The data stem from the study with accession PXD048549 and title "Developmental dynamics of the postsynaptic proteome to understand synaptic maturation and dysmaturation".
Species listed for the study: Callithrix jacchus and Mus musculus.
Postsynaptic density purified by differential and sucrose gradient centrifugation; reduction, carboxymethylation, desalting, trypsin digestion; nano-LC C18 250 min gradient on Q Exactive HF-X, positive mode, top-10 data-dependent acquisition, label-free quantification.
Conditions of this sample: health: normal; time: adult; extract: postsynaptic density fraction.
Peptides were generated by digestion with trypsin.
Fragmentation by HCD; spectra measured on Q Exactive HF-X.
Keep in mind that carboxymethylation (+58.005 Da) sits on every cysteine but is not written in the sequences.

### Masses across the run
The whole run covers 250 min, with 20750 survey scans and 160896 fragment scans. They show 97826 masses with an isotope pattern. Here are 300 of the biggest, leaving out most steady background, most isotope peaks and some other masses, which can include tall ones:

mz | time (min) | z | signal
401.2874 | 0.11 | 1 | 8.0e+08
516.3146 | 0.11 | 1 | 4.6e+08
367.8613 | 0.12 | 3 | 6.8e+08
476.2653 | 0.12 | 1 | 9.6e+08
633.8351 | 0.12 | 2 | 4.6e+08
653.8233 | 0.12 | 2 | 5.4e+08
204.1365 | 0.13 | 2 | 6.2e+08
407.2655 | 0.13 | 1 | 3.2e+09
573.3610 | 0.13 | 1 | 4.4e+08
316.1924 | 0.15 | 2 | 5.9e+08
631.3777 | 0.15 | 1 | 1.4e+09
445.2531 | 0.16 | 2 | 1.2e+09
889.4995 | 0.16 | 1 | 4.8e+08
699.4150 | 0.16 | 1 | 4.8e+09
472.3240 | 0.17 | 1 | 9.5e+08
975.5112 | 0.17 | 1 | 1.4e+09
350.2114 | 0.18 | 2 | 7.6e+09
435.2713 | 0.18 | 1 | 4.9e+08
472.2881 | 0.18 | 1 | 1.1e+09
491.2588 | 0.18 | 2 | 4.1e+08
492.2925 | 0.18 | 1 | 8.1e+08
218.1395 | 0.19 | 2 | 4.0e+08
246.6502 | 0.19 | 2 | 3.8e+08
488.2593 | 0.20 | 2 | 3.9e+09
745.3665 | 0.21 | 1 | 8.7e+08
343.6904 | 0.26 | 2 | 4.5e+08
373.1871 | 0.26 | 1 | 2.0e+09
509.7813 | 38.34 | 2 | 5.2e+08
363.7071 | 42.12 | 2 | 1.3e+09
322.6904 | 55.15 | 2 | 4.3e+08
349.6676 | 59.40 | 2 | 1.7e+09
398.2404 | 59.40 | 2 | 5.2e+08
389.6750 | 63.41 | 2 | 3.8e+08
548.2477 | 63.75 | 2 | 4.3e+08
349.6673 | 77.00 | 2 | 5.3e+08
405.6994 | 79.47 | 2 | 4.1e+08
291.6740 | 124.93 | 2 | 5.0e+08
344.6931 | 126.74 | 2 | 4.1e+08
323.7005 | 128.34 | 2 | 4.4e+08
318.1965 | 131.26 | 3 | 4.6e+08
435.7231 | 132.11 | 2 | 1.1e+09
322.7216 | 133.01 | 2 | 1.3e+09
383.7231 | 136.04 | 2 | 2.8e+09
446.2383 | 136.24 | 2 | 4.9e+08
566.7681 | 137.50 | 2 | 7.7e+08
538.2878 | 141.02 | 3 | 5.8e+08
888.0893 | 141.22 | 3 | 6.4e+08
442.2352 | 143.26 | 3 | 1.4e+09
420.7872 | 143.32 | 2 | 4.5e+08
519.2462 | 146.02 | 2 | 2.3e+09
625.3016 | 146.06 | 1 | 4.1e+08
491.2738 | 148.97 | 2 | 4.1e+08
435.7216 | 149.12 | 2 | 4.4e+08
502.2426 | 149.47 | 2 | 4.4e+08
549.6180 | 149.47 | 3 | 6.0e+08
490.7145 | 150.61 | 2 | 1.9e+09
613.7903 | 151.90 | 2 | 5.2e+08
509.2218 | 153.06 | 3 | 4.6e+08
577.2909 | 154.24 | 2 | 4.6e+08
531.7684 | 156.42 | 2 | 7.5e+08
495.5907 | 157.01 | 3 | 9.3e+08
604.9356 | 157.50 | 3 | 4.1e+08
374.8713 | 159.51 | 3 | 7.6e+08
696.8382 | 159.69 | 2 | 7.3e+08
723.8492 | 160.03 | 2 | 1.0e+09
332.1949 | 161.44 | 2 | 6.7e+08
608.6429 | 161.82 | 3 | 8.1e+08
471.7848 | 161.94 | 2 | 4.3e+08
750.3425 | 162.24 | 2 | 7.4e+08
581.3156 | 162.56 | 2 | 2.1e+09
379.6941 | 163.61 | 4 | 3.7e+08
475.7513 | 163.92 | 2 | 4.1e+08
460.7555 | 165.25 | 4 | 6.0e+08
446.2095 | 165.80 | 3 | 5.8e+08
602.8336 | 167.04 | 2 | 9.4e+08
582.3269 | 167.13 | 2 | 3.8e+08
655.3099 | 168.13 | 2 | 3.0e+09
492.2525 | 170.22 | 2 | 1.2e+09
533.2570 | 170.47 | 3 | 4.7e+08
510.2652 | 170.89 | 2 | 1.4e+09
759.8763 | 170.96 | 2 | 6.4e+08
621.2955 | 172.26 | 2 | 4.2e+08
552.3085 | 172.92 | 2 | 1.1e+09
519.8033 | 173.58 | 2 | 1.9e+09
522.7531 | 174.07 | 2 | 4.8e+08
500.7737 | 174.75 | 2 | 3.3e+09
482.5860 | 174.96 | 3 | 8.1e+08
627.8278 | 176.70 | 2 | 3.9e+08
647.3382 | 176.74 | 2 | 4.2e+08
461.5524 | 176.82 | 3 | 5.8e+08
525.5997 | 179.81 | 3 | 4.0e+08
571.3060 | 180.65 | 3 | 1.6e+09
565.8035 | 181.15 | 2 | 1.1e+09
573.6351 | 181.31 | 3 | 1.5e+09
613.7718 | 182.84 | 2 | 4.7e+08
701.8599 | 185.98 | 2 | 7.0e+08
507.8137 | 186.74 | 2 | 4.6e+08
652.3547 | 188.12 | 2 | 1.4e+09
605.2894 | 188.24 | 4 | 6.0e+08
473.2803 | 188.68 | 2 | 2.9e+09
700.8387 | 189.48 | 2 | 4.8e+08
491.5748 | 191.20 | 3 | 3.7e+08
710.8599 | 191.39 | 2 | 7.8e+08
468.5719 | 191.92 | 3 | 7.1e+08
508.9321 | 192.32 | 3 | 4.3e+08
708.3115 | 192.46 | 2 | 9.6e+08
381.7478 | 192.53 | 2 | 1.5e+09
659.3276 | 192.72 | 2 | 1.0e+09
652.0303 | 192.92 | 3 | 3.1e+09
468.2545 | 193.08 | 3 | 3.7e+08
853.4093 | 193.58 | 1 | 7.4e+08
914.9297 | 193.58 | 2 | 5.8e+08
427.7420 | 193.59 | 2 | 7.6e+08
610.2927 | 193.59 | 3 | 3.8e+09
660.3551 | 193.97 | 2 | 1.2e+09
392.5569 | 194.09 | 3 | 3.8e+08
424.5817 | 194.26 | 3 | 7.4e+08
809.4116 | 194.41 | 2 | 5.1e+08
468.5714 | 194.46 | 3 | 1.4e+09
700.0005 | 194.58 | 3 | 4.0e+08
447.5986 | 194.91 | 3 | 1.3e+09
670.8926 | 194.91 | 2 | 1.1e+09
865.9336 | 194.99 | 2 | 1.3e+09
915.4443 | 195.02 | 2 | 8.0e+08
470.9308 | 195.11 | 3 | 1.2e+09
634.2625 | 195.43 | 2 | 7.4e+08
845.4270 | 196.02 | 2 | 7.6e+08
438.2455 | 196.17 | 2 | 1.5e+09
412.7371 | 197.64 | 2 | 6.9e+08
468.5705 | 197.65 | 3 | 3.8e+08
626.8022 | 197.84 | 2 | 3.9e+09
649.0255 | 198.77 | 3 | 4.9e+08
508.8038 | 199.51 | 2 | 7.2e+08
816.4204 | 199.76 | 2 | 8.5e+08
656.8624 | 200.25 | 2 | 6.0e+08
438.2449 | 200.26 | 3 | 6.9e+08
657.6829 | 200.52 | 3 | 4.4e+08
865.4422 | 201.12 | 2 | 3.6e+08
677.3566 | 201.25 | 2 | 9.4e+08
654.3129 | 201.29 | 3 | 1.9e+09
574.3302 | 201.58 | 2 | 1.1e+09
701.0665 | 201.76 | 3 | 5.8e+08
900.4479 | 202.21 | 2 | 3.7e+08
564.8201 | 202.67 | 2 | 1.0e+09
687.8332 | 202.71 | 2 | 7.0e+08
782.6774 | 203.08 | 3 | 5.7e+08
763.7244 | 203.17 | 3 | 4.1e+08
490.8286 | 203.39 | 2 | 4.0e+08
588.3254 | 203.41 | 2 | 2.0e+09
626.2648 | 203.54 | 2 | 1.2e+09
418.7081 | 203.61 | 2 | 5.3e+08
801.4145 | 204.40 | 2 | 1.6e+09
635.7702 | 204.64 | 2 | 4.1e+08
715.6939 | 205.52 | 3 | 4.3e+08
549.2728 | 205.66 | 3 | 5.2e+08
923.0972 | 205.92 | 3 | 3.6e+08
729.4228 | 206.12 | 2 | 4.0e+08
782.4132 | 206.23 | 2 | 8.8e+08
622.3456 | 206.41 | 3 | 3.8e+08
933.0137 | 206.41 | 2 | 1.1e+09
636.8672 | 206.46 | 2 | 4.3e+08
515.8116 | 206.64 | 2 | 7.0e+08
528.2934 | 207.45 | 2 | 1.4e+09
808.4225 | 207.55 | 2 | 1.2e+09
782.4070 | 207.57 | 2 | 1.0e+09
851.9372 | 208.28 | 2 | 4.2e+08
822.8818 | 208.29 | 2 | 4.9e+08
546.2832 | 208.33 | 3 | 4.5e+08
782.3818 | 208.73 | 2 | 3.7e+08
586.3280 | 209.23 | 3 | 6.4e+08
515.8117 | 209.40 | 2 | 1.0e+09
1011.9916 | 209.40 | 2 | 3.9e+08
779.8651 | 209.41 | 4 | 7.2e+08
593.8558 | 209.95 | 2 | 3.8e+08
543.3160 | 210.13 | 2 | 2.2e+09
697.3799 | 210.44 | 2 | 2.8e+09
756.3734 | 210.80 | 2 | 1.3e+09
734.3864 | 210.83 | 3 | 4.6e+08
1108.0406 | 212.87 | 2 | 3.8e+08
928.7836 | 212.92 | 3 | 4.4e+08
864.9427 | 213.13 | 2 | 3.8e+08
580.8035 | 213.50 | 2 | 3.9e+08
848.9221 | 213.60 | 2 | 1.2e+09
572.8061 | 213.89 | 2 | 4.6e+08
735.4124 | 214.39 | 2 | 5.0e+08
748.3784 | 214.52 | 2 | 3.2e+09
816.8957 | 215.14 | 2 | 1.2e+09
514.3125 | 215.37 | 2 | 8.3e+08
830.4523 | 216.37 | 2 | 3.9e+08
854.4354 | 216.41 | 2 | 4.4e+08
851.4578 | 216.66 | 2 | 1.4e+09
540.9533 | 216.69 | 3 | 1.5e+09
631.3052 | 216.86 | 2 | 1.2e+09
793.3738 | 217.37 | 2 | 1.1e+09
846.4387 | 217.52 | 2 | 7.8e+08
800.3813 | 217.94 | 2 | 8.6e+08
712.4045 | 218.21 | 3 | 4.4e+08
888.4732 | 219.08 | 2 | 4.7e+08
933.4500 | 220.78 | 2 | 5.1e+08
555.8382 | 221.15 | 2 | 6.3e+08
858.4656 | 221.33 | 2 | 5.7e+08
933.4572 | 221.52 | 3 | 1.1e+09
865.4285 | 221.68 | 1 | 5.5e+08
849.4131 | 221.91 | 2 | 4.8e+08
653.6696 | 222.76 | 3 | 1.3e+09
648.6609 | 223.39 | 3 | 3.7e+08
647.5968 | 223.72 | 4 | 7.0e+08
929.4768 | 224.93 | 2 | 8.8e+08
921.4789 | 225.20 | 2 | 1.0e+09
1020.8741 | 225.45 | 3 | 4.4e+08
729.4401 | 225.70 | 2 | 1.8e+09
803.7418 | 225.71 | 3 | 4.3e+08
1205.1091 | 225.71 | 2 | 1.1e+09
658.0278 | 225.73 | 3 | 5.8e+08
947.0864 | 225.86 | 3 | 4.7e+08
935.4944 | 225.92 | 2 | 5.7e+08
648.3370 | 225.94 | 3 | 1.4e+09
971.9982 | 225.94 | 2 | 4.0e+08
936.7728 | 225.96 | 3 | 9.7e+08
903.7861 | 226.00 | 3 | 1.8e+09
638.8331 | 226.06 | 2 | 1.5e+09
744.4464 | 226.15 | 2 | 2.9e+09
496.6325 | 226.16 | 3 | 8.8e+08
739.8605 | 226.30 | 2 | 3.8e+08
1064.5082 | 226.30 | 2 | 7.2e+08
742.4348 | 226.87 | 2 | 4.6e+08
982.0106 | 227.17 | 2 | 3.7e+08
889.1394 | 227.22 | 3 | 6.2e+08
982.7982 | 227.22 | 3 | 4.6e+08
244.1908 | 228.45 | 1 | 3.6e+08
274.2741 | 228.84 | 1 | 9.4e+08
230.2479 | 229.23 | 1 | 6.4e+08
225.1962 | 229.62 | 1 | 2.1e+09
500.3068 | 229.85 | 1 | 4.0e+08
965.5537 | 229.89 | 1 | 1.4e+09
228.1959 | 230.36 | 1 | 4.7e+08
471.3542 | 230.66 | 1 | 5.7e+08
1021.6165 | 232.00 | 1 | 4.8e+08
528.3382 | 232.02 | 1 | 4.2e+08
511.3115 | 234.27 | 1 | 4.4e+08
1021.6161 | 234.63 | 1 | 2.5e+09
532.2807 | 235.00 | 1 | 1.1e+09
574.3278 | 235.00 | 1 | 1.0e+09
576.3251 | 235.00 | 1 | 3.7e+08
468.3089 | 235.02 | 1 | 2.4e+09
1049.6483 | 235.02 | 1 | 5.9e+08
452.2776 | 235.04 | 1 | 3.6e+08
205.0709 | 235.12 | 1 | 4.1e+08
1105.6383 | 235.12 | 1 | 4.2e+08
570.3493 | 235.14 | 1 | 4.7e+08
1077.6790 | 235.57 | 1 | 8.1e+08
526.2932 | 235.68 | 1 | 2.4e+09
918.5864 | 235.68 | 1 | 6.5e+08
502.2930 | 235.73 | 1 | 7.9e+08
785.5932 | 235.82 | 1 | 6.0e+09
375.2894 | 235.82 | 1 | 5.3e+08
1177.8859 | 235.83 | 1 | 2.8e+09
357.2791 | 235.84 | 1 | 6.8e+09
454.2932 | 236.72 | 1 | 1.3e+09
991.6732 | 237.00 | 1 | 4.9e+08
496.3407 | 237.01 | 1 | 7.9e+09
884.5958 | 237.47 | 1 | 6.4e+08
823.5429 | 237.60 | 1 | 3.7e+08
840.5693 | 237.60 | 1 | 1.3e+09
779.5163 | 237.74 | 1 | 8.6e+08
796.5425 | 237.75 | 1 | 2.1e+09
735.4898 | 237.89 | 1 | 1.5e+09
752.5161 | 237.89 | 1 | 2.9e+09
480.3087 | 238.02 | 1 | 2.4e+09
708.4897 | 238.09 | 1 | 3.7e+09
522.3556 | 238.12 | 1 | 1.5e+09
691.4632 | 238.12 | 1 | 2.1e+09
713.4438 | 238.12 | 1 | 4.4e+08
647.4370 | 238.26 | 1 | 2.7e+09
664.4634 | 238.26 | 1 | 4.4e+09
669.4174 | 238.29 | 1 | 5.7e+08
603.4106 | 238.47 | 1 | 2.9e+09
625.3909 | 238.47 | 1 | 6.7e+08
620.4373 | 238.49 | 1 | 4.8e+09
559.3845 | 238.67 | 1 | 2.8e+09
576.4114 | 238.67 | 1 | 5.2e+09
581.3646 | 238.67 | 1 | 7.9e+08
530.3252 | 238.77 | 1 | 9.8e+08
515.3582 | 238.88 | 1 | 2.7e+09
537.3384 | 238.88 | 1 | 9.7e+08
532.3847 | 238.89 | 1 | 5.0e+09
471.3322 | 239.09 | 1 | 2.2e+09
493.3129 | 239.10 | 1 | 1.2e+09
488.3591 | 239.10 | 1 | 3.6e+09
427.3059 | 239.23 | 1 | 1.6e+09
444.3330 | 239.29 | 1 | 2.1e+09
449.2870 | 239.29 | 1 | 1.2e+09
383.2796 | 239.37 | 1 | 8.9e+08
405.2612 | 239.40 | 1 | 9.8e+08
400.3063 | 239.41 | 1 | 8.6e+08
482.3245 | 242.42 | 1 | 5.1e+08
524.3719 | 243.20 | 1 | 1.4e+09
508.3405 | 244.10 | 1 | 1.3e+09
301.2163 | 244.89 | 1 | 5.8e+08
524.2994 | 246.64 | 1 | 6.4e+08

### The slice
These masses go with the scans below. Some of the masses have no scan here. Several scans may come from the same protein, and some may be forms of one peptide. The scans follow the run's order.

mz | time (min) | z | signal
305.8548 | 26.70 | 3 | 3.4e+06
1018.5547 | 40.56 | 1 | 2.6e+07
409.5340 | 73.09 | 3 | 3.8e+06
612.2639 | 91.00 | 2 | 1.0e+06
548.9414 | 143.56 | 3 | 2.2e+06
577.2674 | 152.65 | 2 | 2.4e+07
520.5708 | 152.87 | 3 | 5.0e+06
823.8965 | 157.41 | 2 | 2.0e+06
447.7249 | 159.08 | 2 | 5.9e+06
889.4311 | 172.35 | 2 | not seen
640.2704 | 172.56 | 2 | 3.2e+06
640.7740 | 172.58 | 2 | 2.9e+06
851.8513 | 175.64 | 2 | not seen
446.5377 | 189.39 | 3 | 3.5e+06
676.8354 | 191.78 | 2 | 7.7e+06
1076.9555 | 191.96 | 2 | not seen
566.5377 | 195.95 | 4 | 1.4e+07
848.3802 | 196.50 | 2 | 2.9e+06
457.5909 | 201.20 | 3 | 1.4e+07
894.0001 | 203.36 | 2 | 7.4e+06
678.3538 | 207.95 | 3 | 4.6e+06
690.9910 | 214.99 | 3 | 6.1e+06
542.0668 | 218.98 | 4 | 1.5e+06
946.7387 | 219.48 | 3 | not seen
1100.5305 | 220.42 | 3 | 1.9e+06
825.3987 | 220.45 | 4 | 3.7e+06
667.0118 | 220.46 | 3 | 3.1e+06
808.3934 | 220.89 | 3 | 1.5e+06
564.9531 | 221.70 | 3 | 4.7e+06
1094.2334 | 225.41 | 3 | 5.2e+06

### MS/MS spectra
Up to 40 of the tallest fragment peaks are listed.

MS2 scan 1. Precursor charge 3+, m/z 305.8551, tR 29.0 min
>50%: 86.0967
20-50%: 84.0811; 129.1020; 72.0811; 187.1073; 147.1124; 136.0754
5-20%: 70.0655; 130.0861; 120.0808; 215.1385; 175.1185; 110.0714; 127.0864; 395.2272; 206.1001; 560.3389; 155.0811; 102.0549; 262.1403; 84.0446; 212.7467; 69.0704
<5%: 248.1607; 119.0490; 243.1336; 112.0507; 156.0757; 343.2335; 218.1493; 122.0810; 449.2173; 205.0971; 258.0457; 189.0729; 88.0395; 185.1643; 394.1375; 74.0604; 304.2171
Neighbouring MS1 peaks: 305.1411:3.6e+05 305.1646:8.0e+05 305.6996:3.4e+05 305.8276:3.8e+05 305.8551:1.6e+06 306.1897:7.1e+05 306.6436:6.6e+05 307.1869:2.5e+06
Best match: ILEAVKDK
Probability: 55%
Also possible: nothing close
Peaks accounted for:
  72.0811 immonium V
  74.0604 y1^2+
  84.0446 immonium E-H2O
  84.0811 immonium K-NH3
  86.0967 immonium L/I
  88.0395 immonium D
  102.0549 immonium E
  129.1020 y1-H2O
  130.0861 y1-NH3
  147.1124 y1
  187.1073 y3-NH3^2+
  215.1385 internal LE-CO
  243.1336 internal LE
  262.1403 y2
  560.3389 y5

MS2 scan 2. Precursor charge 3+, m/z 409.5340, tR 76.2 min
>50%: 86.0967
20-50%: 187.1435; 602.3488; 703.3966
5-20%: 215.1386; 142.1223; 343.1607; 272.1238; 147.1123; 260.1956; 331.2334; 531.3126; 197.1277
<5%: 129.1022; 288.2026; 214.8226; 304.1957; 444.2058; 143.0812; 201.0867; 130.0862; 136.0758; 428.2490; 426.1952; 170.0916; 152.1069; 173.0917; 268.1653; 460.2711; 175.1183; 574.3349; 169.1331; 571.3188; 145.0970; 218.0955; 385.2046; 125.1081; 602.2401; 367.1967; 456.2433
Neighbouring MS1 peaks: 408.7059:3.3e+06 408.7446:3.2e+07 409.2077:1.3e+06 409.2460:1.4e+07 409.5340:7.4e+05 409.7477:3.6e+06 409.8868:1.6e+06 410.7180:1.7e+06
Best match: no confident match

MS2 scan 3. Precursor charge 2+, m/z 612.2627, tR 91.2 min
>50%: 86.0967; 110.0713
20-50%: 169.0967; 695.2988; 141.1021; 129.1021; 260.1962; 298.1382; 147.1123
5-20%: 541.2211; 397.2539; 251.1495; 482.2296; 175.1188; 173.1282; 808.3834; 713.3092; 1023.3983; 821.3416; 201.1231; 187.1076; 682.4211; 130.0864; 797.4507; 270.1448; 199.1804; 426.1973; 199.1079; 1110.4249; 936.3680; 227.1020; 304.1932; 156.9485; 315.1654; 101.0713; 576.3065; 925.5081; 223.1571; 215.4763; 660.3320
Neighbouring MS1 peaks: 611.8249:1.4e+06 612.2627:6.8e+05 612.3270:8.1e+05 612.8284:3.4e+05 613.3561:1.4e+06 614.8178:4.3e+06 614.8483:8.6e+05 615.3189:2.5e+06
Best match: LSSDCEDQIR
Probability: 99%
Also possible: nothing close
Peaks accounted for:
  86.0967 immonium L/I
  101.0713 immonium Q
  173.1282 a2
  175.1188 y1
  201.1231 b2
  270.1448 b3-H2O
  660.3320 y5
  821.3416 y6
  936.3680 y7
  1023.3983 y8
  1110.4249 y9

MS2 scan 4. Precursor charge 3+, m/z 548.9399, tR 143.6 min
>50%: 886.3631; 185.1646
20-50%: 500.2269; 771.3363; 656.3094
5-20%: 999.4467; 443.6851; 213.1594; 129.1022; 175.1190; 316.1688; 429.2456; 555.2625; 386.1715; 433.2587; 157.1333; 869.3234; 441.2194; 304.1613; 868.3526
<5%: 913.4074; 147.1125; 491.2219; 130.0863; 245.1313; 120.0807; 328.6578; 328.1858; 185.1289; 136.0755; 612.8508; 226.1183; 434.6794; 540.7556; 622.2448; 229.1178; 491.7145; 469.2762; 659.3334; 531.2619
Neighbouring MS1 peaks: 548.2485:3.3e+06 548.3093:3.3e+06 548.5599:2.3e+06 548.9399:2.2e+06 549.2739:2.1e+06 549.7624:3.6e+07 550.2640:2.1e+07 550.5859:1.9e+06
Best match: VNFYDNDISM[Oxidation]AVLK
Probability: 60%
Also possible: nothing close
Peaks accounted for:
  120.0807 immonium F
  129.1022 y1-H2O
  130.0863 y1-NH3
  136.0755 immonium Y
  147.1125 y1
  622.2448 b5-NH3
  868.3526 b7

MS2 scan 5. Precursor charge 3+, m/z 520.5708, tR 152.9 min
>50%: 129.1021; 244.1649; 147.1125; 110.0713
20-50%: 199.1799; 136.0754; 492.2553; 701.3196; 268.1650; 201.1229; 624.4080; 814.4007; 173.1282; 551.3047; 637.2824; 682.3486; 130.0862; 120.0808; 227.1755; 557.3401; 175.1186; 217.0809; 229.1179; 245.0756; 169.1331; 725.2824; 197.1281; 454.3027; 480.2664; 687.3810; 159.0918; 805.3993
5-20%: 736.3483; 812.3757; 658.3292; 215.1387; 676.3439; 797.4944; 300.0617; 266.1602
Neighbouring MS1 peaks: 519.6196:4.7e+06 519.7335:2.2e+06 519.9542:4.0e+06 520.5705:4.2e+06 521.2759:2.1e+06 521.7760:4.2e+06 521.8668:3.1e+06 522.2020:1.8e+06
Best match: DAHSQGEVVSCLEK
Probability: 90%
Also possible: nothing close
Peaks accounted for:
  110.0713 immonium H
  129.1021 y1-H2O
  130.0862 y1-NH3
  147.1125 y1
  637.2824 y5
  725.2824 b7
  736.3483 y6

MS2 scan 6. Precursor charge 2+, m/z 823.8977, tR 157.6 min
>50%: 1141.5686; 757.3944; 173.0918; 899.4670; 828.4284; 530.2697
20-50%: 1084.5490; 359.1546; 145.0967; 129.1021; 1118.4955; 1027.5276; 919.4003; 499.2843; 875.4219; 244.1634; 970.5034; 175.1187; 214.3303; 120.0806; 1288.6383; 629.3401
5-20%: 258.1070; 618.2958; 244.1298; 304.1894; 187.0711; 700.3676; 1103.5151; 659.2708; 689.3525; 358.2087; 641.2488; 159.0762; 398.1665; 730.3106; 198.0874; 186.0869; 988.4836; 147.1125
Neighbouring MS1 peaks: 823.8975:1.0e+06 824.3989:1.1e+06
Best match: DKKAEGAGTEEEGTPK
Probability: 90%
Also possible: nothing close
Peaks accounted for:
  129.1021 y1-H2O
  147.1125 y1
  244.1298 b2
  244.1634 y2
  700.3676 b7
  757.3944 b8

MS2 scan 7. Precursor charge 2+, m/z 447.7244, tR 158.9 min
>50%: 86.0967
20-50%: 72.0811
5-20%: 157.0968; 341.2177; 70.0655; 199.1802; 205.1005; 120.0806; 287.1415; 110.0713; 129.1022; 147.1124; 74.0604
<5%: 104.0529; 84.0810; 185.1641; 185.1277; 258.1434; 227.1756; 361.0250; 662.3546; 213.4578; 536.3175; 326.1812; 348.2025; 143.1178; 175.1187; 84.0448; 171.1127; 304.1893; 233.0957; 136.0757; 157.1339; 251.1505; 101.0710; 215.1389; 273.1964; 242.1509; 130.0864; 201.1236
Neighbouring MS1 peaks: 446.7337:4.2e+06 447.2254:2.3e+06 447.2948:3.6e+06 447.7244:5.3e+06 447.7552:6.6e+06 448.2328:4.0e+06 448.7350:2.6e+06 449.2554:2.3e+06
Best match: TMLQCLK
Probability: 70%
Also possible: nothing close
Peaks accounted for:
  74.0604 a1
  84.0448 immonium Q-NH3
  84.0810 immonium K-NH3
  86.0967 immonium L/I
  101.0710 immonium Q
  104.0529 immonium M
  129.1022 y1-H2O
  130.0864 y1-NH3
  147.1124 y1
  205.1005 a2
  233.0957 b2
  242.1509 internal LQ
  662.3546 y5

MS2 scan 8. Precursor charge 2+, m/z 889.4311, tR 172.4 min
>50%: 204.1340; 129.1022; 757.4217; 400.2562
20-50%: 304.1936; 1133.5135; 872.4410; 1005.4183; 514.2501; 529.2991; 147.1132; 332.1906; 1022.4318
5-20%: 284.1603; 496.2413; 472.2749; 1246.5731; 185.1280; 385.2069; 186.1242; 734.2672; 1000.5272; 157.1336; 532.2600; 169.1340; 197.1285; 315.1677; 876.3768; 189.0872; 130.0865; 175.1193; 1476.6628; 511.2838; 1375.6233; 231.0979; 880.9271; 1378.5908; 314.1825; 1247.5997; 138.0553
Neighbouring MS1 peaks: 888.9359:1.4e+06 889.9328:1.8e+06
Best match: STITEIKECADEPVGK
Probability: 99%
Also possible: nothing close
Peaks accounted for:
  129.1022 y1-H2O
  130.0865 y1-NH3
  147.1132 y1
  169.1340 internal PV-CO
  186.1242 y2-H2O
  189.0872 b2
  197.1285 internal PV
  204.1340 y2
  231.0979 internal TE
  284.1603 b3-H2O
  385.2069 b4-H2O
  400.2562 y4
  472.2749 internal TEIK
  511.2838 y5-H2O
  514.2501 b5-H2O
  529.2991 y5
  532.2600 b5
  876.3768 y8
  880.9271 prec-NH3^2+
  1005.4183 y9
  1133.5135 y10
  1375.6233 y12
  1378.5908 b12

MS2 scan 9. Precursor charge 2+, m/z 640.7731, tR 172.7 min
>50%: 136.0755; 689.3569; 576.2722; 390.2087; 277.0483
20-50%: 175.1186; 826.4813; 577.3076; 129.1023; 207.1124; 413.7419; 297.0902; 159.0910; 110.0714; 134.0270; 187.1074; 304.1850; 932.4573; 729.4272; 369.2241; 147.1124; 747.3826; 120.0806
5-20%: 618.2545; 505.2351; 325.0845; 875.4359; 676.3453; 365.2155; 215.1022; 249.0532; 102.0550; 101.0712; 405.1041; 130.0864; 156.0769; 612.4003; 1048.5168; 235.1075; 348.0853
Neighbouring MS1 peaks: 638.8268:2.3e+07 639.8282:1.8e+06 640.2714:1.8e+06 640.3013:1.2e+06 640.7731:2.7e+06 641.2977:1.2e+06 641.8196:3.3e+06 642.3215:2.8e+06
Best match: CDAGWLADGSAR selected as M+1
Probability: 99%
Also possible: nothing close
Peaks accounted for:
  134.0270 a1
  159.0910 immonium W
  175.1186 y1
  249.0532 a2
  277.0483 b2
  348.0853 b3
  390.2087 y4
  405.1041 b4
  505.2351 y5
  576.2722 y6
  689.3569 y7
  875.4359 y8
  932.4573 y9

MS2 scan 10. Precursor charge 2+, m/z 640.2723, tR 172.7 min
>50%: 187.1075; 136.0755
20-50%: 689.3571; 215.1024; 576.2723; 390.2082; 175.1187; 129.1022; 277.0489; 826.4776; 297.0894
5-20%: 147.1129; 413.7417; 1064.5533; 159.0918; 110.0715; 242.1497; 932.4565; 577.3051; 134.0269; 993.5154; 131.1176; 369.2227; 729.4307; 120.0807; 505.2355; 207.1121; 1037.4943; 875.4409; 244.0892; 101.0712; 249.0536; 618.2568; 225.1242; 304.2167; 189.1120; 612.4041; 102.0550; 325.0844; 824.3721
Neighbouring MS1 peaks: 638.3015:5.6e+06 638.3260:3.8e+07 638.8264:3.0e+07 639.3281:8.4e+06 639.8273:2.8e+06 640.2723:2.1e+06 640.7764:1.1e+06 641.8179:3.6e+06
Best match: CDAGWLADGSAR
Probability: 99%
Also possible: nothing close
Peaks accounted for:
  134.0269 a1
  159.0918 immonium W
  175.1187 y1
  249.0536 a2
  277.0489 b2
  390.2082 y4
  505.2355 y5
  576.2723 y6
  689.3571 y7
  875.4409 y8
  932.4565 y9

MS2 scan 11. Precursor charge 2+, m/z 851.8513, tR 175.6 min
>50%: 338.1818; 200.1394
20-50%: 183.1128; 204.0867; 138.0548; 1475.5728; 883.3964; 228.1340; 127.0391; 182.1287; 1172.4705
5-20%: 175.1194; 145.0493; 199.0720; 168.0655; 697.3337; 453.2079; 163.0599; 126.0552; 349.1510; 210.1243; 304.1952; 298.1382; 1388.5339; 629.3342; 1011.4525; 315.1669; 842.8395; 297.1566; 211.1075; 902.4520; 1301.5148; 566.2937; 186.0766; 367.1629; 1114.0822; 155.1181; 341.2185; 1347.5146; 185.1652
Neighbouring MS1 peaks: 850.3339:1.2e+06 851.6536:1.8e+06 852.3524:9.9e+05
Best match: QVSSECQGEMLDYR
Probability: 90%
Also possible: nothing close
Peaks accounted for:
  175.1194 y1
  200.1394 a2
  210.1243 b2-H2O
  211.1075 b2-NH3
  228.1340 b2
  297.1566 b3-H2O
  298.1382 b3-NH3
  315.1669 b3
  338.1818 y2
  453.2079 y3
  566.2937 y4
  697.3337 y5
  842.8395 prec-H2O^2+
  883.3964 y7
  1011.4525 y8
  1172.4705 y9
  1301.5148 y10
  1347.5146 b12-H2O
  1388.5339 y11
  1475.5728 y12

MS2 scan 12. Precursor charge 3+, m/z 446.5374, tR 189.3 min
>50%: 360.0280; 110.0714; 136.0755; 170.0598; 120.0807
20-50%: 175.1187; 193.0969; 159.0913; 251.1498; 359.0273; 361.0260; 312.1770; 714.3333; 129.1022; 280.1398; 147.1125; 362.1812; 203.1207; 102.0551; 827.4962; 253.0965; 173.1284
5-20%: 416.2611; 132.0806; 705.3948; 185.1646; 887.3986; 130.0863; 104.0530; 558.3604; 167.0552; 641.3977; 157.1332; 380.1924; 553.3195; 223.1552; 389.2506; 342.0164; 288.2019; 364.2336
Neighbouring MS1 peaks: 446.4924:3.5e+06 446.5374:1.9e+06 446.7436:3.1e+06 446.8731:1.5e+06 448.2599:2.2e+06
Best match: GYMVSCLVDHR
Probability: 90%
Also possible: nothing close
Peaks accounted for:
  104.0530 immonium M
  110.0714 immonium H
  136.0755 immonium Y
  175.1187 y1
  193.0969 a2
  312.1770 y2
  887.3986 y7
Looks chimeric with: AAHIFNEALVCHQIR (4+), giving b3 280.1398, y2 288.2019, y3 416.2611, y4 553.3195, y5 714.3333

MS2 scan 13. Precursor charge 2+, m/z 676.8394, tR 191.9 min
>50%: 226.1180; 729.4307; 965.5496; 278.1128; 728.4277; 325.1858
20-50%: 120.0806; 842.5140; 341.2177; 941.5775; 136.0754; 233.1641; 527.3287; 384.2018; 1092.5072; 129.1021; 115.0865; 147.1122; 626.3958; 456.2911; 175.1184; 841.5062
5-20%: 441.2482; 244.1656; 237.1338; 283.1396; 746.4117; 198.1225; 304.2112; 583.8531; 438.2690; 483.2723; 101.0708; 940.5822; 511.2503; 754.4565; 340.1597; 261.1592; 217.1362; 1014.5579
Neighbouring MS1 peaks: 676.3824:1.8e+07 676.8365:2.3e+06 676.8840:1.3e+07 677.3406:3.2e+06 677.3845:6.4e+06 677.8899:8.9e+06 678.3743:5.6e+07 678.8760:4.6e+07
Best match: FLGGCAGGLTVGSR
Probability: 45%
Also possible: nothing close
Peaks accounted for:
  120.0806 immonium F
  175.1184 y1
  233.1641 a2
  261.1592 b2
  746.4117 y8
  1092.5072 y12

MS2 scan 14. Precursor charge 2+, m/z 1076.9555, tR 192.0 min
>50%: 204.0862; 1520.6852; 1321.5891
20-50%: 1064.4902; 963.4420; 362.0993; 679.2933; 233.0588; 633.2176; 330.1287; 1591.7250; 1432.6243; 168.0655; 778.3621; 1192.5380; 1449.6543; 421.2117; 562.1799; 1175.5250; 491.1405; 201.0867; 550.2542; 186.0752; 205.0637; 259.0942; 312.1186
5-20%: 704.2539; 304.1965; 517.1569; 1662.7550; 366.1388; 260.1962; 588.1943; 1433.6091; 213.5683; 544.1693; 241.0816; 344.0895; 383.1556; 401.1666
Best match: CAEEAAAQEQTGQVEECLK
Probability: 99%
Also possible: nothing close
Peaks accounted for:
  201.0867 internal AE
  205.0637 a2
  233.0588 b2
  241.0816 internal EE-H2O
  259.0942 internal EE
  260.1962 y2
  312.1186 internal AEE-H2O
  330.1287 internal AEE
  344.0895 b3-H2O
  362.0993 b3
  401.1666 internal AEEA
  421.2117 y3
  491.1405 b4
  544.1693 b5-H2O
  550.2542 y4
  562.1799 b5
  633.2176 b6
  679.2933 y5
  704.2539 b7
  778.3621 y6
  963.4420 y8
  1064.4902 y9
  1175.5250 y10-NH3
  1192.5380 y10
  1321.5891 y11
  1432.6243 y12-NH3
  1449.6543 y12
  1520.6852 y13
  1591.7250 y14
  1662.7550 y15

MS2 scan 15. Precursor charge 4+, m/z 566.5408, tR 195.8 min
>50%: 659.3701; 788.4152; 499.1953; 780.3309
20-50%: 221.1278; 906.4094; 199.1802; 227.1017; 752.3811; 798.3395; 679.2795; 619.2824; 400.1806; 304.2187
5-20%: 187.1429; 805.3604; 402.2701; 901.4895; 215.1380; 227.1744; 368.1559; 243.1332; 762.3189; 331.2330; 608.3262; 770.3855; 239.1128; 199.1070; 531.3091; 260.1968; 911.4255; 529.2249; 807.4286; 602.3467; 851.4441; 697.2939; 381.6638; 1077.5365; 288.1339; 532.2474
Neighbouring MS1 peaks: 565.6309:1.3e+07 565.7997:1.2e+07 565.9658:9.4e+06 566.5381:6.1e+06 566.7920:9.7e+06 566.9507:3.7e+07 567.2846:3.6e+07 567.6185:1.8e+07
Best match: TFTGEHVVALMPEVGSPQHAR
Probability: 60%
Also possible: nothing close
Peaks accounted for:
  221.1278 a2
  608.3262 y5
  752.3811 y7
  851.4441 y8
  1077.5365 y10

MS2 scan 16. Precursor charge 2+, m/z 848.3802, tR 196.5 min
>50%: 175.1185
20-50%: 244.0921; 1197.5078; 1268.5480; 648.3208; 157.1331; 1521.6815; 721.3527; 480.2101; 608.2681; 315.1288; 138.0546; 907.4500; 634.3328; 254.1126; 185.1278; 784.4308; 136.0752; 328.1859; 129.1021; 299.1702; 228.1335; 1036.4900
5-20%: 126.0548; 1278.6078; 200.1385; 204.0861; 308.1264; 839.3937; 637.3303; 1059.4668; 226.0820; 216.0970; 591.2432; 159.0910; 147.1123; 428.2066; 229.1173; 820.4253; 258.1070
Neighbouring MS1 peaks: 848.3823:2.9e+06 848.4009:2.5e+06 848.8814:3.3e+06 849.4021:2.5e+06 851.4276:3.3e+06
Best match: ALNEACESVIQTACK
Probability: 99%
Also possible: nothing close
Peaks accounted for:
  129.1021 y1-H2O
  147.1123 y1
  157.1331 a2
  185.1278 b2
  299.1702 b3
  308.1264 y2
  315.1288 internal NEA
  480.2101 y4
  591.2432 y5-NH3
  608.2681 y5
  721.3527 y6
  820.4253 y7
  907.4500 y8
  1036.4900 y9
  1197.5078 y10
  1268.5480 y11

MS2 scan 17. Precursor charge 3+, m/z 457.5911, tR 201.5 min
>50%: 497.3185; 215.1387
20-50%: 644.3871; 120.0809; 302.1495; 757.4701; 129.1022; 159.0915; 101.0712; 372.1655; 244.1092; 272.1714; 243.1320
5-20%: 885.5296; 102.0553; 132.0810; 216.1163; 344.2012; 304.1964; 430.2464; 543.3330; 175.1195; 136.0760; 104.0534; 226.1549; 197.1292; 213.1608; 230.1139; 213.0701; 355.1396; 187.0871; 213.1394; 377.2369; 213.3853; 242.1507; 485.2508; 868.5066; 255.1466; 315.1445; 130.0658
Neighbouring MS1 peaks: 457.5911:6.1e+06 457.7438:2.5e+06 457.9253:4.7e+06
Best match: LEGWQLFPKPR
Probability: 99%
Also possible: nothing close
Peaks accounted for:
  101.0712 immonium Q
  102.0553 immonium E
  120.0809 immonium F
  159.0915 immonium W
  175.1195 y1
  215.1387 a2
  226.1549 internal PK
  242.1507 internal QL
  243.1320 b2
  244.1092 internal GW
  255.1466 y2-NH3
  272.1714 y2
  315.1445 internal WQ
  372.1655 internal GWQ
  485.2508 internal GWQL
  497.3185 y4
  644.3871 y5
  757.4701 y6
  868.5066 y7-NH3
  885.5296 y7

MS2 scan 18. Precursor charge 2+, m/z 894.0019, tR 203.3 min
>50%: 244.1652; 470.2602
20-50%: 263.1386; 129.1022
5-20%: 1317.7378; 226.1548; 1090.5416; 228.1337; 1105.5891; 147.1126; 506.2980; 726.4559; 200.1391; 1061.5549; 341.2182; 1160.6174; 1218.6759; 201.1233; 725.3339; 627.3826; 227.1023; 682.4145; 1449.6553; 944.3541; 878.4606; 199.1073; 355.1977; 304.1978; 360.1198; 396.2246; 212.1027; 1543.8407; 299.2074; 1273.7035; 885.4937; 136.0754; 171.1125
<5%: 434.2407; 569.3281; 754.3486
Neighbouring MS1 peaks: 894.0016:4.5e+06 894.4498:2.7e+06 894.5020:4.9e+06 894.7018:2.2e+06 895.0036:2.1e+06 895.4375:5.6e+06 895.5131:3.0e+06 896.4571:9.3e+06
Best match: KGINTLVTYDLVPEPK
Probability: 99%
Also possible: nothing close
Peaks accounted for:
  129.1022 y1-H2O
  136.0754 immonium Y
  147.1126 y1
  171.1125 internal GI
  199.1073 internal PE-CO
  200.1391 internal IN-CO
  201.1233 internal VT
  226.1548 y2-H2O
  227.1023 internal PE
  228.1337 internal IN
  244.1652 y2
  299.2074 b3
  355.1977 y3-H2O
  396.2246 b4-NH3
  470.2602 y4
  569.3281 y5
  627.3826 b6
  682.4145 y6
  726.4559 b7
  885.4937 prec-NH3^2+
  1061.5549 y9
  1105.5891 b10
  1160.6174 y10
  1218.6759 b11
  1273.7035 y11
  1317.7378 b12
  1543.8407 b14

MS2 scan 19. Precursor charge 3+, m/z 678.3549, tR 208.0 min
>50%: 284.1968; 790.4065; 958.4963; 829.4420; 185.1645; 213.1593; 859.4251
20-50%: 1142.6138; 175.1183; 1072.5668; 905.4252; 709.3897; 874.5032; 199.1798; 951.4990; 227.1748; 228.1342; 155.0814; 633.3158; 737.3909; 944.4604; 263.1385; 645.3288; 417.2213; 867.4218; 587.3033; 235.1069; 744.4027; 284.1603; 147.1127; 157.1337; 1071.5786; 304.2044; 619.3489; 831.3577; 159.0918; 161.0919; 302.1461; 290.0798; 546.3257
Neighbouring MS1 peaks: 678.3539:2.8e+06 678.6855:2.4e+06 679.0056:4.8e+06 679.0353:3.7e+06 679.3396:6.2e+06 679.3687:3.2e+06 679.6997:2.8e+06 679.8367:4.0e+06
Best match: SLHTLNAVDMELYTGLQK
Probability: 90%
Also possible: nothing close
Peaks accounted for:
  147.1127 y1
  546.3257 y5
  709.3897 y6
  737.3909 b7
  951.4990 b9
Looks chimeric with: LVAIVDVIDQNR (2+), giving y1 175.1183, b2 213.1593, b3 284.1968, y3 417.2213, y5 645.3288, y6 744.4027, y7 859.4251, y8 958.4963, y9 1071.5786, y10 1142.6138

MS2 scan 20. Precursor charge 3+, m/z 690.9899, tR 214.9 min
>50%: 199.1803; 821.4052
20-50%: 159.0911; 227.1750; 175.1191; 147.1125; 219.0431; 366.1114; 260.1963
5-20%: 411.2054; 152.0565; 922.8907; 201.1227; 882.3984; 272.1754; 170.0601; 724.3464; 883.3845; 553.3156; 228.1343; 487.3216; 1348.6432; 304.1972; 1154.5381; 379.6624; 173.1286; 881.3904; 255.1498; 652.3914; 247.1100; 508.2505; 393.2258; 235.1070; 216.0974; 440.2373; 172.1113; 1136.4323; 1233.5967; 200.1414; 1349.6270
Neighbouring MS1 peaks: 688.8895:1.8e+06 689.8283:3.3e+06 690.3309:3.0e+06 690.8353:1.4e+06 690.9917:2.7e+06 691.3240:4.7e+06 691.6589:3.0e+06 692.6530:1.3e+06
Best match: LICGFMDDCKNDINLLK
Probability: 45%
Also possible: LICGFMDDCKNDINILK, probability 45%
These differ only by I and L, which have the same mass.
Peaks accounted for (top candidate):
  147.1125 y1
  199.1803 a2
  227.1750 b2
  260.1963 y2
  366.1114 internal CGF
  487.3216 y4
  922.8907 y15^2+
  1233.5967 y10
  1348.6432 y11

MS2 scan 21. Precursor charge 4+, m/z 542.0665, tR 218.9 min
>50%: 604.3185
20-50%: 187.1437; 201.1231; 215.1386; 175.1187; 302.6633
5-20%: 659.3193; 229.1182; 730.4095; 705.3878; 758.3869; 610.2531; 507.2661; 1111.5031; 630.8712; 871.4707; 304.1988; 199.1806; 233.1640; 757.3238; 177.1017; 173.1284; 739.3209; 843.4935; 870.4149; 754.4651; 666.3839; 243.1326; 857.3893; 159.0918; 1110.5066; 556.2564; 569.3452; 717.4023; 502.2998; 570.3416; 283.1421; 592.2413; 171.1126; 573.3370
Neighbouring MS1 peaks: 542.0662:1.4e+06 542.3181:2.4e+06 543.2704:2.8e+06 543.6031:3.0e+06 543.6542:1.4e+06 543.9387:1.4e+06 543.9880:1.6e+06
Best match: KVLGDIHTTLLSAVIPNAFR
Probability: 60%
Also possible: nothing close
Peaks accounted for:
  175.1187 y1
  302.6633 y5^2+
  507.2661 y4
  604.3185 y5
  630.8712 b12-H2O^2+
  666.3839 b13-H2O^2+
  717.4023 y6

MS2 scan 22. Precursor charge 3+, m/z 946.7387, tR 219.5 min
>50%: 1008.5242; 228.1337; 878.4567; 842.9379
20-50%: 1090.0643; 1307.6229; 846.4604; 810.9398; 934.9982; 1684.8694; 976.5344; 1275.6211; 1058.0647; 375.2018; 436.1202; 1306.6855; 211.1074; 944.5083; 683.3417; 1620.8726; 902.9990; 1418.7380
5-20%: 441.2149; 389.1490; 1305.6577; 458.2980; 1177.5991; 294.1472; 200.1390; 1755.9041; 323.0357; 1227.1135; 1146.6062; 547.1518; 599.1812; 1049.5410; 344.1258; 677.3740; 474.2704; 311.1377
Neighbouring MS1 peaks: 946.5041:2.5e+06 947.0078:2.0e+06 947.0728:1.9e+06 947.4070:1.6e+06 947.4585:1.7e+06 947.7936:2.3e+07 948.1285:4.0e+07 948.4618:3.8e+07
Best match: not identified

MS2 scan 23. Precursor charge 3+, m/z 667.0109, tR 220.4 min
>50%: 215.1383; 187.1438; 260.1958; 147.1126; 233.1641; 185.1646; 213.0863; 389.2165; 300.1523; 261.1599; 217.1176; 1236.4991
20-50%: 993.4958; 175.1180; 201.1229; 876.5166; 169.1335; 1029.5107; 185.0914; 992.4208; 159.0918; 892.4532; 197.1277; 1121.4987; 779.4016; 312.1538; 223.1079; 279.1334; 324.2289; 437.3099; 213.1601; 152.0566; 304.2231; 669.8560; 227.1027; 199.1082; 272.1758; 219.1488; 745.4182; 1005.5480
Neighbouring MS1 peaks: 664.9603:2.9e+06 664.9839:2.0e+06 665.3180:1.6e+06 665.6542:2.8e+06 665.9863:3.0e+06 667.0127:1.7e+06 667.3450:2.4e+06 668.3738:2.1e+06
Best match: ADIFVDPVLHTACALDIK
Probability: 90%
Also possible: nothing close
Peaks accounted for:
  147.1126 y1
  260.1958 y2
  300.1523 b3
  669.8560 y12^2+
  892.4532 y8
  1029.5107 y9

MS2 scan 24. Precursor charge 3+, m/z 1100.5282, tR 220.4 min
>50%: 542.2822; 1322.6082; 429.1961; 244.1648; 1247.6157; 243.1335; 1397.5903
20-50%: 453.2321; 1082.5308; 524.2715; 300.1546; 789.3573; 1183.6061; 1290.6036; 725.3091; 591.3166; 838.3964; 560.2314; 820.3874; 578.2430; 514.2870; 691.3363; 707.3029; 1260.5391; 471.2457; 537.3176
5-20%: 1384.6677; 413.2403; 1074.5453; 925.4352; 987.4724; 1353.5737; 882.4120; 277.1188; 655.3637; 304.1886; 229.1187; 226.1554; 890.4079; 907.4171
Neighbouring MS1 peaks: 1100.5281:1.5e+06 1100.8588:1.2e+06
Best match: ELLDALPMDAYTHGCILHPELTTDSM[Oxidation]IPK selected as M+1
Probability: 90%
Also possible: nothing close
Peaks accounted for:
  226.1554 y2-H2O
  243.1335 b2
  244.1648 y2
  300.1546 internal LDA
  413.2403 internal LLDA
  453.2321 b4-H2O
  471.2457 b4
  514.2870 a5
  524.2715 b5-H2O
  542.2822 b5
  591.3166 y5
  655.3637 b6
  1247.6157 y11
  1290.6036 y23-CH4SO^2+
  1322.6082 y23^2+
  1384.6677 y12

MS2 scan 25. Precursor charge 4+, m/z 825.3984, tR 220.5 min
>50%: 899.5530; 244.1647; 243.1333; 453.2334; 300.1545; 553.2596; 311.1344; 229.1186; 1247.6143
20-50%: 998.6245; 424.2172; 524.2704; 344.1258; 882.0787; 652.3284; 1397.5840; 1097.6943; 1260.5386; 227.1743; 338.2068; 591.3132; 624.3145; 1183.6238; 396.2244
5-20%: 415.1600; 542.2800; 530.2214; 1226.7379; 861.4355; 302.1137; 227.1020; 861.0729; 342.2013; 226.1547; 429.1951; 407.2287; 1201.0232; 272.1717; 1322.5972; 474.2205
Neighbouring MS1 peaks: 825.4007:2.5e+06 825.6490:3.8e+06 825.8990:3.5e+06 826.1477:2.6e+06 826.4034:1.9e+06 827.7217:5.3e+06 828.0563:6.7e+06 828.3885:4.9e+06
Best match: ELLDALPMDAYTHGCILHPELTTDSM[Oxidation]IPK
Probability: 60%
Also possible: nothing close
Peaks accounted for:
  226.1547 y2-H2O
  243.1333 b2
  244.1647 y2
  300.1545 internal LDA
  338.2068 b3-H2O
  342.2013 internal LLD
  344.1258 internal PMD
  415.1600 internal PMDA
  453.2334 b4-H2O
  524.2704 b5-H2O
  542.2800 b5
  591.3132 y5
  624.3145 y11^2+
  882.0787 y23^3+
  1183.6238 y11-CH4SO
  1247.6143 y11
  1322.5972 y23^2+

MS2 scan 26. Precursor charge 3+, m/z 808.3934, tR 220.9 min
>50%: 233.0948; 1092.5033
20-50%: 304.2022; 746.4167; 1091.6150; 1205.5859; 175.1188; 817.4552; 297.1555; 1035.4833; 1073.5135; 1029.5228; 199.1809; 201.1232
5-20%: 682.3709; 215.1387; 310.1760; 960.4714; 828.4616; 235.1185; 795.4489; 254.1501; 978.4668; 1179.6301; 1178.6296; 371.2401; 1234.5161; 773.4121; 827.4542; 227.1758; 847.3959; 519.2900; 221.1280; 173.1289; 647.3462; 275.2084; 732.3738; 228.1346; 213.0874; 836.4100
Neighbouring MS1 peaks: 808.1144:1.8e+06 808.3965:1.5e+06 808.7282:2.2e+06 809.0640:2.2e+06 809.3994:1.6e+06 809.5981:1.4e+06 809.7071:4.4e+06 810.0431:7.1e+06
Best match: QKPDDPLNYFLGGCAGGLTVGSR
Probability: 90%
Also possible: nothing close
Peaks accounted for:
  175.1188 y1
  228.1346 internal LGG
  519.2900 y5
  746.4167 y8
  817.4552 y9
  960.4714 y10-H2O
  978.4668 y10
  1035.4833 y11
  1092.5033 y12
  1205.5859 y13

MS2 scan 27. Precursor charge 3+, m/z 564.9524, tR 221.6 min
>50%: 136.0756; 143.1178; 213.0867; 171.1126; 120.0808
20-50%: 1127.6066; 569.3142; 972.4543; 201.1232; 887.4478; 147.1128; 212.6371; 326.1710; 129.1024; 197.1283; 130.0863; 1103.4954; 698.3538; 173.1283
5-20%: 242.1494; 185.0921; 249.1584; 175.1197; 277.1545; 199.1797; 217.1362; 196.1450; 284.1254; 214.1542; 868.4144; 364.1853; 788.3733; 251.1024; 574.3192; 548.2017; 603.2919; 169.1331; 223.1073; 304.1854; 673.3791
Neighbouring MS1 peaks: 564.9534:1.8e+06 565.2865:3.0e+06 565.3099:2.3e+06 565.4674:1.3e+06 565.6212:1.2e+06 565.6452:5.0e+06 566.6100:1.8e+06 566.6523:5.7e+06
Best match: LSYLLMCLESAVHR
Probability: 99%
Also possible: nothing close
Peaks accounted for:
  136.0756 immonium Y
  173.1283 a2
  175.1197 y1
  201.1232 b2
  364.1853 b3
  569.3142 y5
  698.3538 y6
  972.4543 y8
  1103.4954 y9

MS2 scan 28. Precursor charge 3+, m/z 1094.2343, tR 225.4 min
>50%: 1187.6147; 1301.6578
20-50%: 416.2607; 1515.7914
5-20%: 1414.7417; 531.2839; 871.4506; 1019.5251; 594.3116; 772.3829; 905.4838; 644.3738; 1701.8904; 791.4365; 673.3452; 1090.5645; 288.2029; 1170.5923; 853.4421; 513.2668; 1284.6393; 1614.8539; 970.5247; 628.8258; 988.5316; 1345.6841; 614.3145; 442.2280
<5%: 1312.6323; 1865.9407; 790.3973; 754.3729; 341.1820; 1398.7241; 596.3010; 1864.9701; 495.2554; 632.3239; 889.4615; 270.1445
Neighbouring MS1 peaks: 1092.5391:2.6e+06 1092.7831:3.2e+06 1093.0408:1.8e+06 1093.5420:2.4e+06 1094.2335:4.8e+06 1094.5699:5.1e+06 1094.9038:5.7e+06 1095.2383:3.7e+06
Best match: AVSTTATGTVVGGTAAAYSVTLNPANNFLDGALR
Probability: 99%
Also possible: nothing close
Peaks accounted for:
  288.2029 y2
  341.1820 b4-H2O
  416.2607 y4
  442.2280 b5-H2O
  513.2668 b6-H2O
  594.3116 y11^2+
  614.3145 b7-H2O
  632.3239 b7
  644.3738 y6
  772.3829 b9-H2O
  790.3973 b9
  791.4365 y7
  871.4506 b10-H2O
  889.4615 b10
  905.4838 y8
  970.5247 b11-H2O
  988.5316 b11
  1019.5251 y9
  1090.5645 y10
  1170.5923 y11-NH3
  1187.6147 y11
  1284.6393 y12-NH3
  1301.6578 y12
  1345.6841 b16
  1398.7241 b17-H2O
  1414.7417 y13
  1515.7914 y14
  1614.8539 y15
  1701.8904 y16

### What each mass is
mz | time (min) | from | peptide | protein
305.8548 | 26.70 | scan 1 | ILEAVKDK (uncertain) | Cytochrome c oxidase subunit 5A, mitochondrial (F7A3K0), if the peptide is right
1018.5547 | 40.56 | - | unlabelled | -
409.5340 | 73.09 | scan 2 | unlabelled | -
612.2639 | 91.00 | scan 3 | LSSDCEDQIR | GLG1
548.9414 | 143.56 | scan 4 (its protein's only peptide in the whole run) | VNFYDNDISM[Oxidation]AVLK (uncertain) | Pramel12, if the peptide is right (rests on one peptide)
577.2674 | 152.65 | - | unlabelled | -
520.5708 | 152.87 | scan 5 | DAHSQGEVVSCLEK | GLG1
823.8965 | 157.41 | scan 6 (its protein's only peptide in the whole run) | DKKAEGAGTEEEGTPK | Basp1 (rests on one peptide)
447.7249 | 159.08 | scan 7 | TMLQCLK (uncertain) | GLG1, if the peptide is right
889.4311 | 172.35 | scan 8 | STITEIKECADEPVGK | GLG1
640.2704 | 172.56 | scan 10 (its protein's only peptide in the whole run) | CDAGWLADGSAR | Hapln3 (rests on one peptide)
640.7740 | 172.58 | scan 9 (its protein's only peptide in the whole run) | CDAGWLADGSAR selected as M+1 | Hapln3 (rests on one peptide)
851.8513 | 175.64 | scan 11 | QVSSECQGEMLDYR | GLG1
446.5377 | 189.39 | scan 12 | GYMVSCLVDHR | GLG1
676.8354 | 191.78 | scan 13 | FLGGCAGGLTVGSR (only a guess) | NDUFA11, if the peptide is right
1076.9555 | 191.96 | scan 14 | CAEEAAAQEQTGQVEECLK | GLG1
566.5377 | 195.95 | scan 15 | TFTGEHVVALMPEVGSPQHAR (uncertain) | GDAP1L1, if the peptide is right
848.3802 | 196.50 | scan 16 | ALNEACESVIQTACK | GLG1
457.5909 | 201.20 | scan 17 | LEGWQLFPKPR | NDUFA11
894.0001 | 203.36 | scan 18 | KGINTLVTYDLVPEPK | Cytochrome c oxidase subunit 5A, mitochondrial (F7A3K0)
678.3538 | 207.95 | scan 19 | SLHTLNAVDMELYTGLQK | NTRK3
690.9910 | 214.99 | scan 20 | LICGFMDDCKNDINLLK (I or L uncertain) | GLG1
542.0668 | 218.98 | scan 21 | KVLGDIHTTLLSAVIPNAFR (uncertain) | GDAP1L1, if the peptide is right
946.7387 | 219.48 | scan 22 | unlabelled | -
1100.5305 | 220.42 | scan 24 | ELLDALPMDAYTHGCILHPELTTDSM[Oxidation]IPK selected as M+1 | GDAP1L1
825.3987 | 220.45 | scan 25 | ELLDALPMDAYTHGCILHPELTTDSM[Oxidation]IPK (uncertain) | GDAP1L1, if the peptide is right
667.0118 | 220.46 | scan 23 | ADIFVDPVLHTACALDIK | GLG1
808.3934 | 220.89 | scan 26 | QKPDDPLNYFLGGCAGGLTVGSR | NDUFA11
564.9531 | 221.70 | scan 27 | LSYLLMCLESAVHR | GLG1
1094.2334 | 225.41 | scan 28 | AVSTTATGTVVGGTAAAYSVTLNPANNFLDGALR | NDUFA11

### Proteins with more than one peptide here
- Scans 3, 5, 8, 11, 12, 14, 16, 20, 23 and 27: 10 peptides of Golgi apparatus protein 1 (GLG1, F7HV21). These scans cover residues 207-233, 258-274, 284-297, 423-436, 439-452, 527-541, 1005-1014, 1042-1060 and 1084-1101 of its 1308 residues. Scan 7 may belong here too.
- Scans 17, 26 and 28: 3 peptides of NADH dehydrogenase [ubiquinone] 1 alpha subcomplex subunit 11 (NDUFA11, F7IM96). These scans cover residues 22-55, 82-104 and 130-140 of its 141 residues. Scan 13 may belong here too.